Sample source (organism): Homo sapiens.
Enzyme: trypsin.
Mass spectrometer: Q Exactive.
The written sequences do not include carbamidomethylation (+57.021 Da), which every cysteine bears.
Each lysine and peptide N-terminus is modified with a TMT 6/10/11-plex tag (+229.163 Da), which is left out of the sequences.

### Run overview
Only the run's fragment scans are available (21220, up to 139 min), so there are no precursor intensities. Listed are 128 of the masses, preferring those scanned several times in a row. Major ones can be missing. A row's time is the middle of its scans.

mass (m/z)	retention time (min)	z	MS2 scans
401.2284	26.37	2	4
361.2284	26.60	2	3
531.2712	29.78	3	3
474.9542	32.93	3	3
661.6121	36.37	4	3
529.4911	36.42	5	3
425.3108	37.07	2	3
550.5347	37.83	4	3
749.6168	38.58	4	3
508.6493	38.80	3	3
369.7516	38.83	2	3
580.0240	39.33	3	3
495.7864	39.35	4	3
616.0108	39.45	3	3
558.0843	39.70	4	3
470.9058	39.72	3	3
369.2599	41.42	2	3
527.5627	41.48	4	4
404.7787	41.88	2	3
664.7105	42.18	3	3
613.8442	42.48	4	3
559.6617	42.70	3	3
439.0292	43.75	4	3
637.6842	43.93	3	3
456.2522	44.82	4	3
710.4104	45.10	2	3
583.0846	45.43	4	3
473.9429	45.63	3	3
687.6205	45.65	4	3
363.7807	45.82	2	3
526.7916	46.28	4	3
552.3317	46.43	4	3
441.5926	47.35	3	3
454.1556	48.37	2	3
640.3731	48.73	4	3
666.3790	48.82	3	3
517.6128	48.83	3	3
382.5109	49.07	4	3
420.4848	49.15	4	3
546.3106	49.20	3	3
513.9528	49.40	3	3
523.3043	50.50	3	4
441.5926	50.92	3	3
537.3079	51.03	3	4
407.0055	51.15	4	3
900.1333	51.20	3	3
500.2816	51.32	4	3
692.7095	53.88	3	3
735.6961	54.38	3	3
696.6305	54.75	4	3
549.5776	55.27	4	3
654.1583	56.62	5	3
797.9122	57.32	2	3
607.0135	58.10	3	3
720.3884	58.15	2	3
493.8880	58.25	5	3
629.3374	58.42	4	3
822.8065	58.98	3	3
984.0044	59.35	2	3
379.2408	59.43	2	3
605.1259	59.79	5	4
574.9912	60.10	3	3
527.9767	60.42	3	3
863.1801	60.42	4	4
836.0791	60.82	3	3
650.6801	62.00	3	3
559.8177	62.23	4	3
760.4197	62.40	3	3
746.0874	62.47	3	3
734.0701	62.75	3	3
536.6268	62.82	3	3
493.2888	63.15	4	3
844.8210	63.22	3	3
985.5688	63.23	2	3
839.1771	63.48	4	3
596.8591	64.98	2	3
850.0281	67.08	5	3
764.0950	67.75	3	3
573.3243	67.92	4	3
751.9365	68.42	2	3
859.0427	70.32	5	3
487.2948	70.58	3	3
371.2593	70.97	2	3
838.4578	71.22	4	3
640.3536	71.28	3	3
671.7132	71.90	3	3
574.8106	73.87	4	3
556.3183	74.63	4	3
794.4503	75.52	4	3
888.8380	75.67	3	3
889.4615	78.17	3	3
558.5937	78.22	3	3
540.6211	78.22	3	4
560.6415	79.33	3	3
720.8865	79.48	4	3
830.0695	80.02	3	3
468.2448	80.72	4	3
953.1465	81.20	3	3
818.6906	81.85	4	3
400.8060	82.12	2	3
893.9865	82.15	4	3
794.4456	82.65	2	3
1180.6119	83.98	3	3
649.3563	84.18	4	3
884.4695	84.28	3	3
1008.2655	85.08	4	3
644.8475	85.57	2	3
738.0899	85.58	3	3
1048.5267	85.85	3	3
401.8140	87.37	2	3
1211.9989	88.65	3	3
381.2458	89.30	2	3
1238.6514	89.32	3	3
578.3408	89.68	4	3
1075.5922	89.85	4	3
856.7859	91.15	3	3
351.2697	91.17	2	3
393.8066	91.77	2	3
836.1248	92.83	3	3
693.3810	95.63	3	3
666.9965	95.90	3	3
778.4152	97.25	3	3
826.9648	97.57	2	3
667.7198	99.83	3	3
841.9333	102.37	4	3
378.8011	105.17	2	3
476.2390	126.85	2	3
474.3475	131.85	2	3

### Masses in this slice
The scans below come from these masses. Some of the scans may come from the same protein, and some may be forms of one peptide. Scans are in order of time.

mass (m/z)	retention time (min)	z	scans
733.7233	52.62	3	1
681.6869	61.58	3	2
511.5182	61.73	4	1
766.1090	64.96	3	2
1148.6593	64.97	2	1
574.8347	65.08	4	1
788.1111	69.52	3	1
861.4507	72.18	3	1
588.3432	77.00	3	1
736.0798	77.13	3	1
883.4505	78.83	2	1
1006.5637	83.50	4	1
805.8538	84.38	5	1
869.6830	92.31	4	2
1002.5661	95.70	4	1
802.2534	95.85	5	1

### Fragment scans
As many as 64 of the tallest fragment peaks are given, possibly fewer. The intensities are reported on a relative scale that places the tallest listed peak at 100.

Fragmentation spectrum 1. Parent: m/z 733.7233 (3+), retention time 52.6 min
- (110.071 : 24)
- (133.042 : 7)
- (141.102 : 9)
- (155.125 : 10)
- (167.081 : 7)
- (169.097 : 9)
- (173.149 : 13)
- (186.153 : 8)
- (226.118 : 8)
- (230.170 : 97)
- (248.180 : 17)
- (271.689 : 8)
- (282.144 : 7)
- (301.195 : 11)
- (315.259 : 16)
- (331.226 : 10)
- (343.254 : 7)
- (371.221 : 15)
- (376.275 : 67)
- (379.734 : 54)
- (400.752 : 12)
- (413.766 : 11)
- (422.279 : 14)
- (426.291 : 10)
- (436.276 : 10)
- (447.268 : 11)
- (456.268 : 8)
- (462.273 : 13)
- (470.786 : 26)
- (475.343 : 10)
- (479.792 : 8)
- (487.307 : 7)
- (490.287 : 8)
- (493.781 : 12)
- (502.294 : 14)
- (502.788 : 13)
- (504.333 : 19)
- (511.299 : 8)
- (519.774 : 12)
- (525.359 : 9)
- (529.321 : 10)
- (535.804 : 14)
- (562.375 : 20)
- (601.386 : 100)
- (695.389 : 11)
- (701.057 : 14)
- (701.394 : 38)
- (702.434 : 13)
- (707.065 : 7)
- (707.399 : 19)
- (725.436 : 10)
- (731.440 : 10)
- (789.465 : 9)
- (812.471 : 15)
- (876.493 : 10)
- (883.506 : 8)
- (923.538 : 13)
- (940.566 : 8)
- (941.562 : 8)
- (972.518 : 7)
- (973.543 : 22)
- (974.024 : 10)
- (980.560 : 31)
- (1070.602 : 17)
Potential peptides:
1) RRFS(ph)LCPPSSTPQK - confident
Protein: Oxysterol-binding protein-related protein 5 (OSBPL5, Q9H0X9)
What each peak is: 133.04 (imm C(cam)) | 230.17 (cleaved tag) | 271.69 (b2++) | 282.14 (PPS internal) | 301.20 (y3++) | 376.28 (y1+) | 379.73 (b4-H3PO4++) | 436.28 (b5-H3PO4++) | 487.31 (y2-NH3+) | 504.33 (y2+) | 535.80 (y8++) | 601.39 (y3+) | 701.06 (p-H3PO4+++) | 702.43 (y4+) | 789.47 (y5+) | 876.49 (y6+) | 973.54 (y7+) | 1070.60 (y8+)

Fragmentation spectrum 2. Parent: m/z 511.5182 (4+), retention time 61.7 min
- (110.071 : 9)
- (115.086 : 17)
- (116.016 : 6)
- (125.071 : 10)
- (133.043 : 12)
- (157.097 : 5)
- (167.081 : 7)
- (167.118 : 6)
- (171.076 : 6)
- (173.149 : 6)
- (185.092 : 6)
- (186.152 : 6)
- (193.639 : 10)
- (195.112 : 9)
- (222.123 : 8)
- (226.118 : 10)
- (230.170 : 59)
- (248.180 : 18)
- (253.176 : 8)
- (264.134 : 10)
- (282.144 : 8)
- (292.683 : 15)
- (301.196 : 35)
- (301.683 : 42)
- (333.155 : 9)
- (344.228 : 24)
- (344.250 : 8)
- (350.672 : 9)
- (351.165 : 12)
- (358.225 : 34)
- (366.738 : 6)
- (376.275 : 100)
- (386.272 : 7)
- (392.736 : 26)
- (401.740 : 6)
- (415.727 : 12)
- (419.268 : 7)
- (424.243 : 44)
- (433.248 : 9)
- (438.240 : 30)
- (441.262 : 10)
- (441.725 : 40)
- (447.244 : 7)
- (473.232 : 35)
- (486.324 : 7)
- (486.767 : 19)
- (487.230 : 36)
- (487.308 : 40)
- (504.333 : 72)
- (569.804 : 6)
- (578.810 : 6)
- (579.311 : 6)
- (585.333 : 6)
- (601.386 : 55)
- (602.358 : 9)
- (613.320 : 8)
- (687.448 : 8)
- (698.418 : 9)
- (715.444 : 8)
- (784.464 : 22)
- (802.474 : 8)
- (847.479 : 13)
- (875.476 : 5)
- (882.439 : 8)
Relative to scan 1, this peptide measures about 156.10 Da lighter. Recurring here: that scan's y1+, y2+, y3+ and y3++. Moved by the same mass, divided by the ion's charge: scan 1's b2++ to 193.64 (b1++ here).
Potential peptides:
1) RFS(ph)LCPPSSTPQK - confident
Protein: Oxysterol-binding protein-related protein 5 (OSBPL5, Q9H0X9)
What each peak is: 133.04 (imm C(cam)) | 157.10 (PS-CO internal) | 167.08 (PS-H2O internal) | 167.12 (PP-CO internal) | 185.09 (PS internal) | 193.64 (b1++) | 195.11 (PP internal) | 226.12 (PQ internal) | 230.17 (cleaved tag) | 264.13 (PPS-H2O internal) | 282.14 (PPS internal) | 292.68 (y3-NH3++) | 301.20 (y3++) | 301.68 (b3-H3PO4++) | 350.67 (b3++) | 358.23 (b4-H3PO4++) | 376.28 (y1+) | 386.27 (b1+) | 438.24 (b5-H3PO4++) | 486.32 (y2-H2O+) | 486.77 (b6-H3PO4++) | 487.23 (b5++) | 487.31 (y2-NH3+) | 504.33 (y2+) | 578.81 (b8-H3PO4++) | 579.31 (b8-H3PO4++ 13C) | 601.39 (y3+) | 602.36 (b3-H3PO4+) | 715.44 (b4-H3PO4+) | 875.48 (b5-H3PO4+)

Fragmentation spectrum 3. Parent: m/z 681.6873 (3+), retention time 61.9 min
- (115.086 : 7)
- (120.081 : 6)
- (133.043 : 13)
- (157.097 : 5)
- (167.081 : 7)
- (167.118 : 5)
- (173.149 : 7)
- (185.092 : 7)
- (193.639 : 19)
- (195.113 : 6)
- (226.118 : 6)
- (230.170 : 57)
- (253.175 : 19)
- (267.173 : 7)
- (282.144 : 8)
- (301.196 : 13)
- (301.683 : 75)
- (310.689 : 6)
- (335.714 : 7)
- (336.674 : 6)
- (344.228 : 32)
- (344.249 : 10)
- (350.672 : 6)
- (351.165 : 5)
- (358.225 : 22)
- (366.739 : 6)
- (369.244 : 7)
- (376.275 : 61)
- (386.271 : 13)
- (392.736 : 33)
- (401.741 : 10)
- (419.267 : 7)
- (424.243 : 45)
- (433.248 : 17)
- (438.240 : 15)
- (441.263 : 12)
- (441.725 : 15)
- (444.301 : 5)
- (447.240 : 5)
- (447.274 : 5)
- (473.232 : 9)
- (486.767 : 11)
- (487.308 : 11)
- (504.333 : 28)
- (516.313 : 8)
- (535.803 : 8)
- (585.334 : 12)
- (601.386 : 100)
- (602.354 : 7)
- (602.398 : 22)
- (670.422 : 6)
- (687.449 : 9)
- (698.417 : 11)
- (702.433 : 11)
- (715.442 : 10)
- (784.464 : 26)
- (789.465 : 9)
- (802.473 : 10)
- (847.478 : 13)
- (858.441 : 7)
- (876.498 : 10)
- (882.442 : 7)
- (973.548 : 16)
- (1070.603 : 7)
Same neutral mass as scan 2, in a different charge state and at about the same time. The peaks in common include that scan's b1+, b1++, b3++, y1+, y2+, y3+ and y3++.
Potential peptides:
1) RFS(ph)LCPPSSTPQK - confident
Protein: Oxysterol-binding protein-related protein 5 (OSBPL5, Q9H0X9)
What each peak is: 120.08 (imm F) | 133.04 (imm C(cam)) | 157.10 (PS-CO internal) | 167.08 (PS-H2O internal) | 167.12 (PP-CO internal) | 185.09 (PS internal) | 193.64 (b1++) | 195.11 (PP internal) | 226.12 (PQ internal) | 230.17 (cleaved tag) | 267.17 (b2++) | 282.14 (PPS internal) | 301.20 (y3++) | 301.68 (b3-H3PO4++) | 350.67 (b3++) | 358.23 (b4-H3PO4++) | 376.28 (y1+) | 386.27 (b1+) | 438.24 (b5-H3PO4++) | 486.77 (b6-H3PO4++) | 487.31 (y2-NH3+) | 504.33 (y2+) | 516.31 (b2-NH3+) | 535.80 (y8++) | 601.39 (y3+) | 602.35 (b3-H3PO4+) | 702.43 (y4+) | 715.44 (b4-H3PO4+) | 789.47 (y5+) | 876.50 (y6+) | 973.55 (y7+) | 1070.60 (y8+)

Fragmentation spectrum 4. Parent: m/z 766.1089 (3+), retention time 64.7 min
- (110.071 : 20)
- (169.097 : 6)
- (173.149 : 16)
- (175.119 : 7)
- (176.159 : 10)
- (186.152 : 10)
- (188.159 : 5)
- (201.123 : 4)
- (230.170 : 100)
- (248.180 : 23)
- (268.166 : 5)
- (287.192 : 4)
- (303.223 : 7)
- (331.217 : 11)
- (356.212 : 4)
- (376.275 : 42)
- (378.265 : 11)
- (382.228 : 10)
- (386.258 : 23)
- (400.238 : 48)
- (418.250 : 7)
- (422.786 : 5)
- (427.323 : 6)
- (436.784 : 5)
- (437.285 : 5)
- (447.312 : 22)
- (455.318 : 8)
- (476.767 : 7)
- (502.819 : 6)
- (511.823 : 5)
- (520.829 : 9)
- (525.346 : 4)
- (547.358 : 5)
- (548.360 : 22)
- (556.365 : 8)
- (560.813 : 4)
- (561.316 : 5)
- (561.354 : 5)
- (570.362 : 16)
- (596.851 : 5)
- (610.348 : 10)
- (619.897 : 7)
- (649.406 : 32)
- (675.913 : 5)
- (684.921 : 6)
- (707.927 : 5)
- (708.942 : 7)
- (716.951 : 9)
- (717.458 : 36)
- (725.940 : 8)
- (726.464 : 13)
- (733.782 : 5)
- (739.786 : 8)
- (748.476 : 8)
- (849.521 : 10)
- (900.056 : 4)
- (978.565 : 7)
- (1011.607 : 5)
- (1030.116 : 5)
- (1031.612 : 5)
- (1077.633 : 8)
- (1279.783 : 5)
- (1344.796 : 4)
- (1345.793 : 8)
Potential peptides:
1) TS(ph)PKPAVVETVTTAK - confident
Protein: Methionine--tRNA ligase, cytoplasmic (MARS1, P56192)
What each peak is: 230.17 (cleaved tag) | 268.17 (PAV internal) | 303.22 (a1+) | 331.22 (b1+) | 376.28 (y1+) | 400.24 (b2-H3PO4+) | 447.31 (y2+) | 476.77 (b4++) | 511.82 (b6-H3PO4++) | 548.36 (y3+) | 560.81 (b6++) | 561.32 (b6++ 13C) | 561.35 (b7-H3PO4++) | 610.35 (b7++) | 649.41 (y4+) | 725.94 (b10-H3PO4++) | 748.48 (y5+) | 849.52 (y6+) | 900.06 (y13++) | 978.57 (y7+) | 1077.63 (y8+) | 1344.80 (y11+)

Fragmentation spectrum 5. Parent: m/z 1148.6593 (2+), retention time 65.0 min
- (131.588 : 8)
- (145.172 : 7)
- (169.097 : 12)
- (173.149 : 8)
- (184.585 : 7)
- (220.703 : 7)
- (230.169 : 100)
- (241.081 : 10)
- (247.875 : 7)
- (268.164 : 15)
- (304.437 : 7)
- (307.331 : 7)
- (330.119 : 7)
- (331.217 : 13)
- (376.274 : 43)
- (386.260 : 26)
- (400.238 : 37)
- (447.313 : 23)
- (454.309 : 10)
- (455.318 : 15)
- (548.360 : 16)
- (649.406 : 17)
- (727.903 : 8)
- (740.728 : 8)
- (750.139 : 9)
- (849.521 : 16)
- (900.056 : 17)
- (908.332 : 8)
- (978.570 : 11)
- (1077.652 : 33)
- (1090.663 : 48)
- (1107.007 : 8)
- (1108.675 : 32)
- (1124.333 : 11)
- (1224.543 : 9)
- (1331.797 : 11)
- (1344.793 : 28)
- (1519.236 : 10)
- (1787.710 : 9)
The same neutral mass as scan 4, in a different charge state and at about the same time. The peaks in common include scan 4's y2+, y3+, y4+, y6+, y7+, y8+, y11+ and y13++.
Potential peptides:
1) TS(ph)PKPAVVETVTTAK - confident
Protein: Methionine--tRNA ligase, cytoplasmic (MARS1, P56192)
What each peak is: 230.17 (cleaved tag) | 268.16 (PAV internal) | 331.22 (b1+) | 376.27 (y1+) | 400.24 (b2-H3PO4+) | 447.31 (y2+) | 548.36 (y3+) | 649.41 (y4+) | 849.52 (y6+) | 900.06 (y13++) | 978.57 (y7+) | 1077.65 (y8+) | 1344.79 (y11+)

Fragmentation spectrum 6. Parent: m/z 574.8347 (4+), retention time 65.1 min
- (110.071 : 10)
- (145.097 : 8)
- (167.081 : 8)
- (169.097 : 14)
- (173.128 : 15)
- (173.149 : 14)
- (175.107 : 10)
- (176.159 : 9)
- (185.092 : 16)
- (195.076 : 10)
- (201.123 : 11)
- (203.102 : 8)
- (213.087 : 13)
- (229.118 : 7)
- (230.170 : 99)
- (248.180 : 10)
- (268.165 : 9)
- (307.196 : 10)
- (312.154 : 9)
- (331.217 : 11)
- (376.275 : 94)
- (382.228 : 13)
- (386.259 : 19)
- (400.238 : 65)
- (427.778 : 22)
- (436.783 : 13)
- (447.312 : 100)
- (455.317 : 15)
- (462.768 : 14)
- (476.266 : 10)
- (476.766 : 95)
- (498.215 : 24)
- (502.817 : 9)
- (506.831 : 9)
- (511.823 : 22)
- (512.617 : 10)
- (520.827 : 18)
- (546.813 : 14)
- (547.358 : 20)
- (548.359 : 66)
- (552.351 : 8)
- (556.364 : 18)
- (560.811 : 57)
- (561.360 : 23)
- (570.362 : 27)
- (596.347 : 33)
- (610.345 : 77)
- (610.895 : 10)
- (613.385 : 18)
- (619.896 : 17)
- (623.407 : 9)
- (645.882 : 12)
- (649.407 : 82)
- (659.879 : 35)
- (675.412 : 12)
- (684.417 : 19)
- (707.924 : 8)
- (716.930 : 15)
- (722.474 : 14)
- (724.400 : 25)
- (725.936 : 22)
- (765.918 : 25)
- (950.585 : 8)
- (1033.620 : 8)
Same neutral mass as scan 4, in a different charge state and at about the same time. Shared peaks include scan 4's b1+, b4++, b6++, b7++, y1+, y2+, y3+ and y4+.
Potential peptides:
1) TS(ph)PKPAVVETVTTAK - fairly confident
Protein: Methionine--tRNA ligase, cytoplasmic (MARS1, P56192)
What each peak is: 169.10 (PA internal) | 173.13 (TV-CO internal) | 175.11 (TT-CO internal) | 185.09 (TT-H2O internal) | 201.12 (TV internal) | 203.10 (TT internal) | 229.12 (VE internal) | 230.17 (cleaved tag) | 268.17 (PAV internal) | 331.22 (b1+) | 376.28 (y1+) | 400.24 (b2-H3PO4+) | 427.78 (b4-H3PO4++) | 447.31 (y2+) | 455.32 (PK internal) | 476.77 (b4++) | 498.22 (b2+) | 511.82 (b6-H3PO4++) | 548.36 (y3+) | 560.81 (b6++) | 561.36 (b7-H3PO4++) | 610.35 (b7++) | 610.90 (b8-H3PO4++) | 623.41 (PKPA internal) | 649.41 (y4+) | 659.88 (b8++) | 675.41 (b9-H3PO4++) | 722.47 (PKPAV internal) | 724.40 (b9++) | 725.94 (b10-H3PO4++) | 765.92 (b10-H2O++)

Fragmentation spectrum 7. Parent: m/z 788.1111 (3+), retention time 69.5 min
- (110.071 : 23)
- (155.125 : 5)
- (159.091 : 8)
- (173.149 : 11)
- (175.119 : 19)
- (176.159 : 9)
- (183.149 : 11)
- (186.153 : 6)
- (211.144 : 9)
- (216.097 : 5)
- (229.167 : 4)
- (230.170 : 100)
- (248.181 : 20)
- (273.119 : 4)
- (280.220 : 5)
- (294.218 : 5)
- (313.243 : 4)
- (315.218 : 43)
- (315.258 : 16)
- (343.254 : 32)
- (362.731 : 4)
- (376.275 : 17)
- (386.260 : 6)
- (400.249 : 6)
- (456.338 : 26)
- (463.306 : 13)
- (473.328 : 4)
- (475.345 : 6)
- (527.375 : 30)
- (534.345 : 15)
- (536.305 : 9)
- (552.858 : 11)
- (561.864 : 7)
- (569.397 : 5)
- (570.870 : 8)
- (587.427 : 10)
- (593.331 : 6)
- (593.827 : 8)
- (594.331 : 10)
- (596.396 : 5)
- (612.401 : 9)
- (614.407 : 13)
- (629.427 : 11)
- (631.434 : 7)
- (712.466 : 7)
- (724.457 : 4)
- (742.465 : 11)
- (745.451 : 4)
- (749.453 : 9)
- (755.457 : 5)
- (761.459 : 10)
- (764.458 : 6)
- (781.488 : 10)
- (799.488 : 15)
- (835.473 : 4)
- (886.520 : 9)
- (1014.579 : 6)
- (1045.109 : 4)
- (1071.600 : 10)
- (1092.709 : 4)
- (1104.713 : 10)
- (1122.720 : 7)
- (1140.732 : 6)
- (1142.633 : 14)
Potential peptides:
1) LLASQGSQGAPLLST(ph)PKR - fairly confident
Protein: Kinesin-like protein KIF22 (KIF22, Q14807)
What each peak is: 175.12 (y1+) | 183.15 (PL-CO internal) | 211.14 (PL internal) | 216.10 (SQ internal) | 230.17 (cleaved tag) | 273.12 (SQG internal) | 315.22 (y3++) | 315.26 (a1+) | 343.25 (b1+) | 400.25 (y5-H3PO4++) | 456.34 (b2+) | 527.38 (b3+) | 561.86 (y8-H3PO4++) | 596.40 (b4-H2O+) | 612.40 (y3-NH3+) | 614.41 (b4+) | 629.43 (y3+) | 712.47 (y4-H3PO4+) | 724.46 (b5-H2O+) | 742.47 (b5+) | 755.46 (p-H3PO4+++) | 799.49 (b6+) | 886.52 (b7+) | 1014.58 (b8+) | 1071.60 (b9+) | 1122.72 (y8-H3PO4+) | 1142.63 (b10+)

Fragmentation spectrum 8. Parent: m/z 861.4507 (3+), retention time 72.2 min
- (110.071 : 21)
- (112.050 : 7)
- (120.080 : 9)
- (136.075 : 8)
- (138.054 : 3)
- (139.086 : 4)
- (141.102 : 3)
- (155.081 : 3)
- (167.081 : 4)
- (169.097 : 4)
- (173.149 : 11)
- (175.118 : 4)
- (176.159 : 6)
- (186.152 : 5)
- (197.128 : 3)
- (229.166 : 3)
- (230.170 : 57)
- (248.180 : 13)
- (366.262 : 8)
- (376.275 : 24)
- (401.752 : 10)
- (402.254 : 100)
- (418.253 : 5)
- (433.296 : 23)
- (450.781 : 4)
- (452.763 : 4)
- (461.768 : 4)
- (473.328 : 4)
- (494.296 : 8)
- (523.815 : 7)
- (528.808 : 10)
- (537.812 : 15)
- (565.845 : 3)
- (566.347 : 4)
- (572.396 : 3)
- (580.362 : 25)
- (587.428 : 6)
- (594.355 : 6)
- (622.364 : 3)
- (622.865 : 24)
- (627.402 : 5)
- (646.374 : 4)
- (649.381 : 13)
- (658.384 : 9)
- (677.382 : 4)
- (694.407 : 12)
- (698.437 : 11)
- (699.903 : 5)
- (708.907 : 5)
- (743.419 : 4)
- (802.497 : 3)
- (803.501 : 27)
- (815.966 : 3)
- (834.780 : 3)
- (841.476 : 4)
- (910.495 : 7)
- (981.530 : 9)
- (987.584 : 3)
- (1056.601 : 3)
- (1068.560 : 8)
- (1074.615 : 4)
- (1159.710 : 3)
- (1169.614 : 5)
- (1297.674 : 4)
Potential peptides:
1) KTDPSSLGATSAS(ph)FNFGK - fairly confident
2) KTDPSSLGATS(ph)ASFNFGK - doubtful
Protein: Nuclear pore complex protein Nup50 (NUP50, Q9UKX7)
What each peak is under the best match: 120.08 (imm F) | 230.17 (cleaved tag) | 376.28 (y1+) | 402.25 (b3++) | 433.30 (y2+) | 450.78 (b4++) | 494.30 (b5++) | 528.81 (b6-H2O++) | 537.81 (b6++) | 580.36 (y3+) | 587.43 (b1+) | 594.36 (b7++) | 622.87 (b8++) | 649.38 (b9-H2O++) | 658.38 (b9++) | 677.38 (y4-NH3+) | 694.41 (y4+) | 699.90 (b10-H2O++) | 708.91 (b10++) | 743.42 (b11-H2O++) | 803.50 (b3+) | 841.48 (y5+) | 910.50 (y6-H3PO4+) | 981.53 (y7-H3PO4+) | 987.58 (b5+) | 1056.60 (b6-H2O+) | 1068.56 (y8-H3PO4+) | 1074.62 (b6+) | 1169.61 (y9-H3PO4+) | 1297.67 (y11-H3PO4+)

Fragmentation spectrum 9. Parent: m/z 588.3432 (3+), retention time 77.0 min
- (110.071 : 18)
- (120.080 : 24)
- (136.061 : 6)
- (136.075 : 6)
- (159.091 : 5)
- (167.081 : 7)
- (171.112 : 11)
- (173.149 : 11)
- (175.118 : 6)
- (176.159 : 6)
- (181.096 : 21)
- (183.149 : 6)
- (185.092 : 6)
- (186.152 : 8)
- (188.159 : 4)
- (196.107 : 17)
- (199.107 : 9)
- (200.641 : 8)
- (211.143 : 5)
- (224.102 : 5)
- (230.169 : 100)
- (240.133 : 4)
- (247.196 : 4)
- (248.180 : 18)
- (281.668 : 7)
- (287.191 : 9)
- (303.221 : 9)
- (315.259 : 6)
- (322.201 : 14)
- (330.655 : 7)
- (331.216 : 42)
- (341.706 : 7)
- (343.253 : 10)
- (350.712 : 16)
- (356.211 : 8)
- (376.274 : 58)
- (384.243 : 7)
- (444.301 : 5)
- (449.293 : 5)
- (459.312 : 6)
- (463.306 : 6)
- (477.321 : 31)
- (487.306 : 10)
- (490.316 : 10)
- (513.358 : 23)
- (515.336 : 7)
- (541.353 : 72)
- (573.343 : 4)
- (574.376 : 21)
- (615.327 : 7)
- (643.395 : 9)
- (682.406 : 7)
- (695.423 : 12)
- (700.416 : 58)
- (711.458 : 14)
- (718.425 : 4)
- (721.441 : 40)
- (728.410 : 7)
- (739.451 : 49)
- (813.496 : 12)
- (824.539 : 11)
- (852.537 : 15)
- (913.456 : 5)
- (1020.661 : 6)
Potential peptides:
1) TPLPTIIGS(ph)PTK - confident
Protein: Serine/threonine-protein kinase ULK2 (ULK2, Q8IYT8)
What each peak is: 171.11 (IG internal) | 181.10 (PT-H2O internal) | 183.15 (PL-CO internal) | 199.11 (PT internal) | 211.14 (PL internal) | 230.17 (cleaved tag) | 303.22 (a1+) | 322.20 (y4-H3PO4++) | 331.22 (b1+) | 350.71 (y5-H3PO4++) | 376.27 (y1+) | 459.31 (y2-H2O+) | 477.32 (y2+) | 513.36 (a3+) | 541.35 (b3+) | 574.38 (y3+) | 643.40 (y4-H3PO4+) | 700.42 (y5-H3PO4+) | 711.46 (a5+) | 721.44 (b5-H2O+) | 739.45 (b5+) | 813.50 (y6-H3PO4+) | 824.54 (a6+) | 852.54 (b6+)

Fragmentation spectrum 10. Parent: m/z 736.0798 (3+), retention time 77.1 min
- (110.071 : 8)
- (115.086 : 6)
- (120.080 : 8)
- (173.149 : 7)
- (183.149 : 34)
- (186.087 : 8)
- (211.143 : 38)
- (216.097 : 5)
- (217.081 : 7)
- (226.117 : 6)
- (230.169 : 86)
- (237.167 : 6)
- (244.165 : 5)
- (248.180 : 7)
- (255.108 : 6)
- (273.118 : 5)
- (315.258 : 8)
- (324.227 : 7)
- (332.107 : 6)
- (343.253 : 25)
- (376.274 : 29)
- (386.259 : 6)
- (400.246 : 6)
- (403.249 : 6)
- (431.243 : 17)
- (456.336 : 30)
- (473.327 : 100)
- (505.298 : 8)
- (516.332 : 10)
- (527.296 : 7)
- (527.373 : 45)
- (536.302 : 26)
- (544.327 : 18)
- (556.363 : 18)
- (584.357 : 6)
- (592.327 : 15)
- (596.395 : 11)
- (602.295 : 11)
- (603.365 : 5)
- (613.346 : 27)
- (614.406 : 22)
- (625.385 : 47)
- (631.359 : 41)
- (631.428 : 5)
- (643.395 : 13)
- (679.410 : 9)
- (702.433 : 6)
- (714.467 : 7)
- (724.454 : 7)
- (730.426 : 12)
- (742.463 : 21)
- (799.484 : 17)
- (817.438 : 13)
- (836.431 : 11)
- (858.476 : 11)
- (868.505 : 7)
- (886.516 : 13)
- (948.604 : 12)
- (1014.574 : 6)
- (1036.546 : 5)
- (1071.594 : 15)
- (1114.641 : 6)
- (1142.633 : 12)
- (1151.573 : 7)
Compared with scan 7, the neutral mass is about 156.09 Da lighter. Recurring here: that scan's b3+, b4+, b5+, b6+, b7+, b8+, b9+ and b10+. Moved by the same mass, divided by the ion's charge: scan 7's y3+ to 473.33 (y2+ here), y3++ to 237.17 (y2++ here).
Potential peptides:
1) LLASQGSQGAPLLST(ph)PK - fairly confident
2) LLASQGSQGAPLLS(ph)TPK - doubtful
Protein: Kinesin-like protein KIF22 (KIF22, Q14807)
What each peak is under the best match: 183.15 (PL-CO internal) | 186.09 (QG internal) | 211.14 (PL internal) | 216.10 (SQ internal) | 226.12 (GAP internal) | 230.17 (cleaved tag) | 237.17 (y2++) | 255.11 (SQG-H2O internal) | 273.12 (SQG internal) | 315.26 (a1+) | 324.23 (PLL internal) | 343.25 (b1+) | 376.27 (y1+) | 456.34 (b2+) | 473.33 (y2+) | 527.37 (b3+) | 556.36 (y3-H3PO4+) | 596.40 (b4-H2O+) | 614.41 (b4+) | 643.40 (y4-H3PO4+) | 714.47 (a5+) | 724.45 (b5-H2O+) | 742.46 (b5+) | 799.48 (b6+) | 868.51 (b7-H2O+) | 886.52 (b7+) | 1014.57 (b8+) | 1071.59 (b9+) | 1114.64 (a10+) | 1142.63 (b10+)

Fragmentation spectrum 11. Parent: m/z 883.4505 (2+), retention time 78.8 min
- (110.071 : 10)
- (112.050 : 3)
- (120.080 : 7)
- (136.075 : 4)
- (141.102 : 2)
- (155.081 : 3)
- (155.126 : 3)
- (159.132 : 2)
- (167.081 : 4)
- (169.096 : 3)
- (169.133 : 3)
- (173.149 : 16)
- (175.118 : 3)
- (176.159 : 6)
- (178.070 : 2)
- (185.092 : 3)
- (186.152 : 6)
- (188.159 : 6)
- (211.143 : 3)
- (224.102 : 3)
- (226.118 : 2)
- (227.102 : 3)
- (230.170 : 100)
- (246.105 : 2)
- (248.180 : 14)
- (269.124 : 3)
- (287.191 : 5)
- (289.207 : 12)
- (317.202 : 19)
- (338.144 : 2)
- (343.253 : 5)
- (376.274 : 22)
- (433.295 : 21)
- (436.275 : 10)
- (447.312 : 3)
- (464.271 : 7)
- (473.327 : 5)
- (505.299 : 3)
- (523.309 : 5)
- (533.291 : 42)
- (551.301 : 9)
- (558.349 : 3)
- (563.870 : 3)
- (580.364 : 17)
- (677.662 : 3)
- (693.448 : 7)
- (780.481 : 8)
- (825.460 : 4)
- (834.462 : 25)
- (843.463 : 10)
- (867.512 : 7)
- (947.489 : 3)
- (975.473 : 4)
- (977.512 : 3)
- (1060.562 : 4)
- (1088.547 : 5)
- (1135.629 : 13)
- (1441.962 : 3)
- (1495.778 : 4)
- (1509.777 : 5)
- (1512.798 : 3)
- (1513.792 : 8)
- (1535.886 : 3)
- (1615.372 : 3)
Potential peptides:
1) SFS(ph)PGNSSLFGK - confident
Protein: Nuclear pore complex protein Nup50 (NUP50, Q9UKX7)
What each peak is: 120.08 (imm F) | 155.08 (PG internal) | 230.17 (cleaved tag) | 269.12 (PGN internal) | 289.21 (a1+) | 317.20 (b1+) | 376.27 (y1+) | 433.30 (y2+) | 436.28 (a2+) | 464.27 (b2+) | 533.29 (b3-H3PO4+) | 580.36 (y3+) | 693.45 (y4+) | 780.48 (y5+) | 834.46 (p-H3PO4++) | 867.51 (y6+) | 975.47 (b8-H3PO4+) | 1088.55 (b9-H3PO4+) | 1135.63 (y9+)

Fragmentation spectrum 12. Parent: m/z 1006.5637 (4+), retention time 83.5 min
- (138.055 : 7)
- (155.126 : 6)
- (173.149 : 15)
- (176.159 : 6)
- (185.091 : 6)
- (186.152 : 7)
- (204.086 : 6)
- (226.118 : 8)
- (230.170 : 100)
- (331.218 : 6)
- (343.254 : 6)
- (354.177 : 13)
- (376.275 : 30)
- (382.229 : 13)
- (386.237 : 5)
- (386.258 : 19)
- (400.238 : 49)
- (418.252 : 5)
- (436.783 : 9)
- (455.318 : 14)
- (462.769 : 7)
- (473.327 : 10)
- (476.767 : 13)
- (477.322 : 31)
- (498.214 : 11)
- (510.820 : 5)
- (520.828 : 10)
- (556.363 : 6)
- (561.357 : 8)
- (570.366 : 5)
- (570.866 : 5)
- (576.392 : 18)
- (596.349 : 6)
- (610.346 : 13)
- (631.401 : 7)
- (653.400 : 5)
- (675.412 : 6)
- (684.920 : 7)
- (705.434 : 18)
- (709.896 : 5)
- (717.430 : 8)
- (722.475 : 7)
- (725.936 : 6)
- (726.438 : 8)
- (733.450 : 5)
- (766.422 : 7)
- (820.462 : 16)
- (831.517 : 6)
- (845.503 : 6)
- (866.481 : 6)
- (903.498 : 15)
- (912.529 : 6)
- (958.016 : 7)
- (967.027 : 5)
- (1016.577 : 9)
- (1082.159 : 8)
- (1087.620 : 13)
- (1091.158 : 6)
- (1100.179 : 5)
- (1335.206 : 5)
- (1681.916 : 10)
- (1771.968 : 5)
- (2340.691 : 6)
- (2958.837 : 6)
Compared with scan 6, this peptide measures about 1726.92 Da heavier. Shared peaks include that scan's b1+, b2+, b4++, b7++ and y1+.
Potential peptides:
1) TS(ph)PKPAVVETVTTAKPQQIQALM(ox)DEVTK - fairly confident
Protein: Methionine--tRNA ligase, cytoplasmic (MARS1, P56192)
What each peak is: 230.17 (cleaved tag) | 331.22 (b1+) | 354.18 (PQQ internal) | 376.28 (y1+) | 400.24 (b2-H3PO4+) | 476.77 (b4++) | 477.32 (y2+) | 498.21 (b2+) | 561.36 (b7-H3PO4++) | 576.39 (y3+) | 610.35 (b7++) | 631.40 (TTAK internal) | 675.41 (b9-H3PO4++) | 705.43 (y4+) | 722.48 (PKPAV internal) | 725.94 (b10-H3PO4++) | 726.44 (b10-H3PO4++ 13C) | 820.46 (y5+) | 903.50 (y6-CH4SO+) | 1016.58 (y7-CH4SO+) | 1087.62 (y15++)

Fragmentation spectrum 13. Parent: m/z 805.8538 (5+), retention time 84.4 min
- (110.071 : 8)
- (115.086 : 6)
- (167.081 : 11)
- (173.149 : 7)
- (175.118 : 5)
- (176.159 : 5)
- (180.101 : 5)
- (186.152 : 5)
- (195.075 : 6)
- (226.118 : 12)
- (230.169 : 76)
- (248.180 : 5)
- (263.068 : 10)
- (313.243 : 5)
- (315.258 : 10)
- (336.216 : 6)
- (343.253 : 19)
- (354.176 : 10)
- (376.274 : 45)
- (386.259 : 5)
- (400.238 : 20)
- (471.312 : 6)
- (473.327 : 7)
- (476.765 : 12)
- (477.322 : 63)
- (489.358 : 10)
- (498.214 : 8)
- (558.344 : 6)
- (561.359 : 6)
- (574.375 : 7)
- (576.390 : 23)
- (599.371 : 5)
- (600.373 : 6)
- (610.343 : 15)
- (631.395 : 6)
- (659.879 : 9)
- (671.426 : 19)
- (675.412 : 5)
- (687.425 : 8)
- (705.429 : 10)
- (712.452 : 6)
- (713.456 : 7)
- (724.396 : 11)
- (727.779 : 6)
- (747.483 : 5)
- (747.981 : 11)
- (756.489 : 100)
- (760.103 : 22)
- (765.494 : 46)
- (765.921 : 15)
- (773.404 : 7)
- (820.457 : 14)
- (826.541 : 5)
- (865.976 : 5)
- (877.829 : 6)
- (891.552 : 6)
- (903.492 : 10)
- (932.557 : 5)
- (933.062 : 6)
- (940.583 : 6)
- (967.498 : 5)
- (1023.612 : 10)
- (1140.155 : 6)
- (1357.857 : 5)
Potential peptides:
1) TS(ph)PKPAVVETVTTAKPQQIQALM(ox)DEVTK isolated at M+2 - tentative
2) T(ph)SPKPAVVETVTTAKPQQIQALM(ox)DEVTK isolated at M+2 - doubtful
Protein: Methionine--tRNA ligase, cytoplasmic (MARS1, P56192)
What each peak is under the best match: 230.17 (cleaved tag) | 354.18 (PQQ internal) | 376.27 (y1+) | 400.24 (b2-H3PO4+) | 476.77 (b4++) | 477.32 (y2+) | 498.21 (b2+) | 561.36 (b7-H3PO4++) | 576.39 (y3+) | 610.34 (b7++) | 631.40 (TTAK internal) | 659.88 (b8++) | 675.41 (b9-H3PO4++) | 687.43 (y4-H2O+) | 705.43 (y4+) | 724.40 (b9++) | 760.10 (b15+++) | 765.92 (b10-H2O++) | 820.46 (y5+) | 865.98 (b12-H2O++) | 877.83 (b18+++) | 903.49 (y6-CH4SO+) | 967.50 (y6+)

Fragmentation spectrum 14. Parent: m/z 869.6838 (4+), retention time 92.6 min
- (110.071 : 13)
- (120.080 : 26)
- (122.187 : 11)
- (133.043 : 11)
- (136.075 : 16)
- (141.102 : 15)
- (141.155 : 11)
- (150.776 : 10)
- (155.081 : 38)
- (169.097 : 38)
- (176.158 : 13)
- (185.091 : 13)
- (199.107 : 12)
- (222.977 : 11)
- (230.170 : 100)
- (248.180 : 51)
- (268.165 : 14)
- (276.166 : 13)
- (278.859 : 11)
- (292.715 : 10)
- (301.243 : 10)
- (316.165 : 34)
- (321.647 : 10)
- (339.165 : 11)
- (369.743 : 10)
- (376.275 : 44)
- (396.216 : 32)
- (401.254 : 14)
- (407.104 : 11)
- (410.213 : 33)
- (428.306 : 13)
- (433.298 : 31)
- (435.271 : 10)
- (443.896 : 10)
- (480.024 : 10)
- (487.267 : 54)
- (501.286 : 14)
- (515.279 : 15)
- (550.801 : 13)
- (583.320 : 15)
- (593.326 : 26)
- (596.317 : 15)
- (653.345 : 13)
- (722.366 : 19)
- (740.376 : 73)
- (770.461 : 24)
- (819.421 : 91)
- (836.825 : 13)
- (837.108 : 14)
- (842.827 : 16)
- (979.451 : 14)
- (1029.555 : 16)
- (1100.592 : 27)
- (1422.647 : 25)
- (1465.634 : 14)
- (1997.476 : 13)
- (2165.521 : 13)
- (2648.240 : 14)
Potential peptides:
1) QEPSS(ph)PPLAPGLPAFLAAPGTTSCPECGK - tentative
2) QEPS(ph)SPPLAPGLPAFLAAPGTTSCPECGK - doubtful
Protein: Zinc finger protein 444 (ZNF444, Q8N0Y2)
What each peak is under the best match: 120.08 (imm F) | 133.04 (imm C(cam)) | 230.17 (cleaved tag) | 268.17 (PGL internal) | 316.17 (PAF internal) | 376.28 (y1+) | 410.21 (y5++) | 433.30 (y2+) | 487.27 (b2+) | 583.32 (PGLPAF internal) | 593.33 (y3+) | 653.35 (b4-H2O+) | 722.37 (y4+) | 740.38 (b5-H3PO4+) | 819.42 (y5+) | 979.45 (y6+) | 1422.65 (y11+)

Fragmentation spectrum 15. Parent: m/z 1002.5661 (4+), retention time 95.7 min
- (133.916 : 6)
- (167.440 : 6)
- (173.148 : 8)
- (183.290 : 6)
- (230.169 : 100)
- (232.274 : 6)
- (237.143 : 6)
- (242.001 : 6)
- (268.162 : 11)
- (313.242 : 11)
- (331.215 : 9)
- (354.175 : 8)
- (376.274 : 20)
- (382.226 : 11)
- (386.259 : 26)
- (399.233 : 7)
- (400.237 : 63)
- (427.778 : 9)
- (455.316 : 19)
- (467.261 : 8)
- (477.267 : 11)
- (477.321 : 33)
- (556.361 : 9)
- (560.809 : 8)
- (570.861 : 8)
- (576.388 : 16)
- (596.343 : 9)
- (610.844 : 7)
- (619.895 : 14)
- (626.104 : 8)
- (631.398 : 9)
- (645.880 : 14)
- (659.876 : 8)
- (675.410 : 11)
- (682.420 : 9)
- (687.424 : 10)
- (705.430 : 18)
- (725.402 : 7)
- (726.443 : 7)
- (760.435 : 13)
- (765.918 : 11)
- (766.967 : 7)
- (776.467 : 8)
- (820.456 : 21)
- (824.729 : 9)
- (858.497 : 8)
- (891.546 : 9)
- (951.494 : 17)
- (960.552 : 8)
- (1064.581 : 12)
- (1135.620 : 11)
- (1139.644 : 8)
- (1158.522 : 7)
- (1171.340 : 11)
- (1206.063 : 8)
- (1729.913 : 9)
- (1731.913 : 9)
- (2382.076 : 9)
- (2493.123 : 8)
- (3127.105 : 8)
Relative to scan 12, the neutral mass is about 15.99 Da lighter. Shared peaks include that scan's b1+, y1+, y2+, y3+, y4+ and y5+.
Potential peptides:
1) TS(ph)PKPAVVETVTTAKPQQIQALMDEVTK - confident
Protein: Methionine--tRNA ligase, cytoplasmic (MARS1, P56192)
What each peak is: 230.17 (cleaved tag) | 268.16 (PAV internal) | 331.22 (b1+) | 354.18 (PQQ internal) | 376.27 (y1+) | 400.24 (b2-H3PO4+) | 427.78 (b4-H3PO4++) | 467.26 (PQQI internal) | 477.32 (y2+) | 560.81 (b6++) | 576.39 (y3+) | 631.40 (TTAK internal) | 659.88 (b8++) | 675.41 (b9-H3PO4++) | 687.42 (y4-H2O+) | 705.43 (y4+) | 765.92 (b10-H2O++) | 820.46 (y5+) | 951.49 (y6+) | 1064.58 (y7+) | 1135.62 (y8+) | 1139.64 (b15++) | 1729.91 (y13+) | 1731.91 (b12-NH3+)

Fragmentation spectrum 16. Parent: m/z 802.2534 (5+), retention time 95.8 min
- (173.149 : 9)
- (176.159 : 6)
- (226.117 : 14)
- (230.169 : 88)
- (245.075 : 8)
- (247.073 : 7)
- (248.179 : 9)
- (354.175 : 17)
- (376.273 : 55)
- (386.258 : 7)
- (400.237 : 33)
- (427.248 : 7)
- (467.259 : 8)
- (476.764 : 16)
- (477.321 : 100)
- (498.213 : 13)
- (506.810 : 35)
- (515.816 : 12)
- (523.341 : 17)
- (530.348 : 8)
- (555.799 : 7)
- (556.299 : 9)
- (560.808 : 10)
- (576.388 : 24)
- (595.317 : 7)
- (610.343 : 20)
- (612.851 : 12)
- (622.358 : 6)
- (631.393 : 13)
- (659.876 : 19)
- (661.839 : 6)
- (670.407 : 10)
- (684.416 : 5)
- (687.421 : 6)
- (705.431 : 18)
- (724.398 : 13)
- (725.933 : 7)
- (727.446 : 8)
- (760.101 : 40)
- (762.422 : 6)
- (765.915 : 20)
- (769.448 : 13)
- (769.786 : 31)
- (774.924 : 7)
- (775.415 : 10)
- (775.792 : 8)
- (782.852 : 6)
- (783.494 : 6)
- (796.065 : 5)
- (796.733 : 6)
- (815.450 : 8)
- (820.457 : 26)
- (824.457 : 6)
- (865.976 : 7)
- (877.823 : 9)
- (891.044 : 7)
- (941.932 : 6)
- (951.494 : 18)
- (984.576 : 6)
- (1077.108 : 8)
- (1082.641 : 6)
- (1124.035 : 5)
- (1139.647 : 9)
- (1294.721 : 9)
Same neutral mass as scan 15, in a different charge state and at about the same time. Recurring here: scan 15's b8++, b15++, y1+, y2+, y3+, y4+, y5+ and y6+.
Potential peptides:
1) TS(ph)PKPAVVETVTTAKPQQIQALMDEVTK - leaning
2) T(ph)SPKPAVVETVTTAKPQQIQALMDEVTK - doubtful
Protein: Methionine--tRNA ligase, cytoplasmic (MARS1, P56192)
What each peak is under the best match: 226.12 (PQ internal) | 230.17 (cleaved tag) | 245.08 (DE internal) | 247.07 (MD internal) | 354.18 (PQQ internal) | 376.27 (y1+) | 400.24 (b2-H3PO4+) | 467.26 (PQQI internal) | 476.76 (b4++) | 477.32 (y2+) | 498.21 (b2+) | 530.35 (TAK internal) | 560.81 (b6++) | 576.39 (y3+) | 595.32 (PQQIQ internal) | 610.34 (b7++) | 631.39 (TTAK internal) | 659.88 (b8++) | 687.42 (y4-H2O+) | 705.43 (y4+) | 724.40 (b9++) | 725.93 (b10-H3PO4++) | 760.10 (b15+++) | 765.92 (b10-H2O++) | 774.92 (b10++) | 815.45 (b11-H2O++) | 820.46 (y5+) | 824.46 (b11++) | 865.98 (b12-H2O++) | 877.82 (b18+++) | 951.49 (y6+) | 1139.65 (b15++)

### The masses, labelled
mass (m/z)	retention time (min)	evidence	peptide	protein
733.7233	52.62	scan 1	RRFS(ph)LCPPSSTPQK	OSBPL5
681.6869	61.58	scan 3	RFS(ph)LCPPSSTPQK	OSBPL5
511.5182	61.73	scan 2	RFS(ph)LCPPSSTPQK	OSBPL5
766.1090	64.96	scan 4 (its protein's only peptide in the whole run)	TS(ph)PKPAVVETVTTAK	MARS1 (rests on one peptide)
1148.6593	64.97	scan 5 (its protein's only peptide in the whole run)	TS(ph)PKPAVVETVTTAK	MARS1 (rests on one peptide)
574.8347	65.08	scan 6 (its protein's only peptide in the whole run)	TS(ph)PKPAVVETVTTAK	MARS1 (rests on one peptide)
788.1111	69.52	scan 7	LLASQGSQGAPLLST(ph)PKR	KIF22
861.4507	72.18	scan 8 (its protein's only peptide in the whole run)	KTDPSSLGATSAS(ph)FNFGK (site uncertain)	NUP50 (rests on one peptide)
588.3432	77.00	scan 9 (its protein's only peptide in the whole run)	TPLPTIIGS(ph)PTK	ULK2 (rests on one peptide)
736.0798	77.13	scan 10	LLASQGSQGAPLLST(ph)PK (site uncertain)	KIF22
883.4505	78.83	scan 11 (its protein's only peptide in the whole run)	SFS(ph)PGNSSLFGK	NUP50 (rests on one peptide)
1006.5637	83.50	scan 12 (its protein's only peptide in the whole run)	TS(ph)PKPAVVETVTTAKPQQIQALM(ox)DEVTK	MARS1 (rests on one peptide)
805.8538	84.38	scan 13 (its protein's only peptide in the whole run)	TS(ph)PKPAVVETVTTAKPQQIQALM(ox)DEVTK isolated at M+2 (site uncertain)	MARS1 (rests on one peptide)
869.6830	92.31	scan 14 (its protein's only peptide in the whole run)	QEPSS(ph)PPLAPGLPAFLAAPGTTSCPECGK (site uncertain)	ZNF444 (rests on one peptide)
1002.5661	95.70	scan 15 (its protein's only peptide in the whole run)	TS(ph)PKPAVVETVTTAKPQQIQALMDEVTK	MARS1 (rests on one peptide)
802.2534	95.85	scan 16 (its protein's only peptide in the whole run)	TS(ph)PKPAVVETVTTAKPQQIQALMDEVTK (site uncertain)	MARS1 (rests on one peptide)

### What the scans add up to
- Scans 1, 2 and 3: 2 peptides of Oxysterol-binding protein-related protein 5 (OSBPL5, Q9H0X9). These scans cover residues 9-22 of its 879 residues.
- Scans 4, 5, 6, 12, 13, 15 and 16: 2 peptides of Methionine--tRNA ligase, cytoplasmic (MARS1, P56192). These scans cover residues 824-851 of its 900 residues.
- Scans 7 and 10: 2 peptides of Kinesin-like protein KIF22 (KIF22, Q14807). These scans cover residues 449-466 of its 665 residues.
- Scans 8 and 11: 2 peptides of Nuclear pore complex protein Nup50 (NUP50, Q9UKX7). These scans cover residues 258-275 and 294-305 of its 468 residues.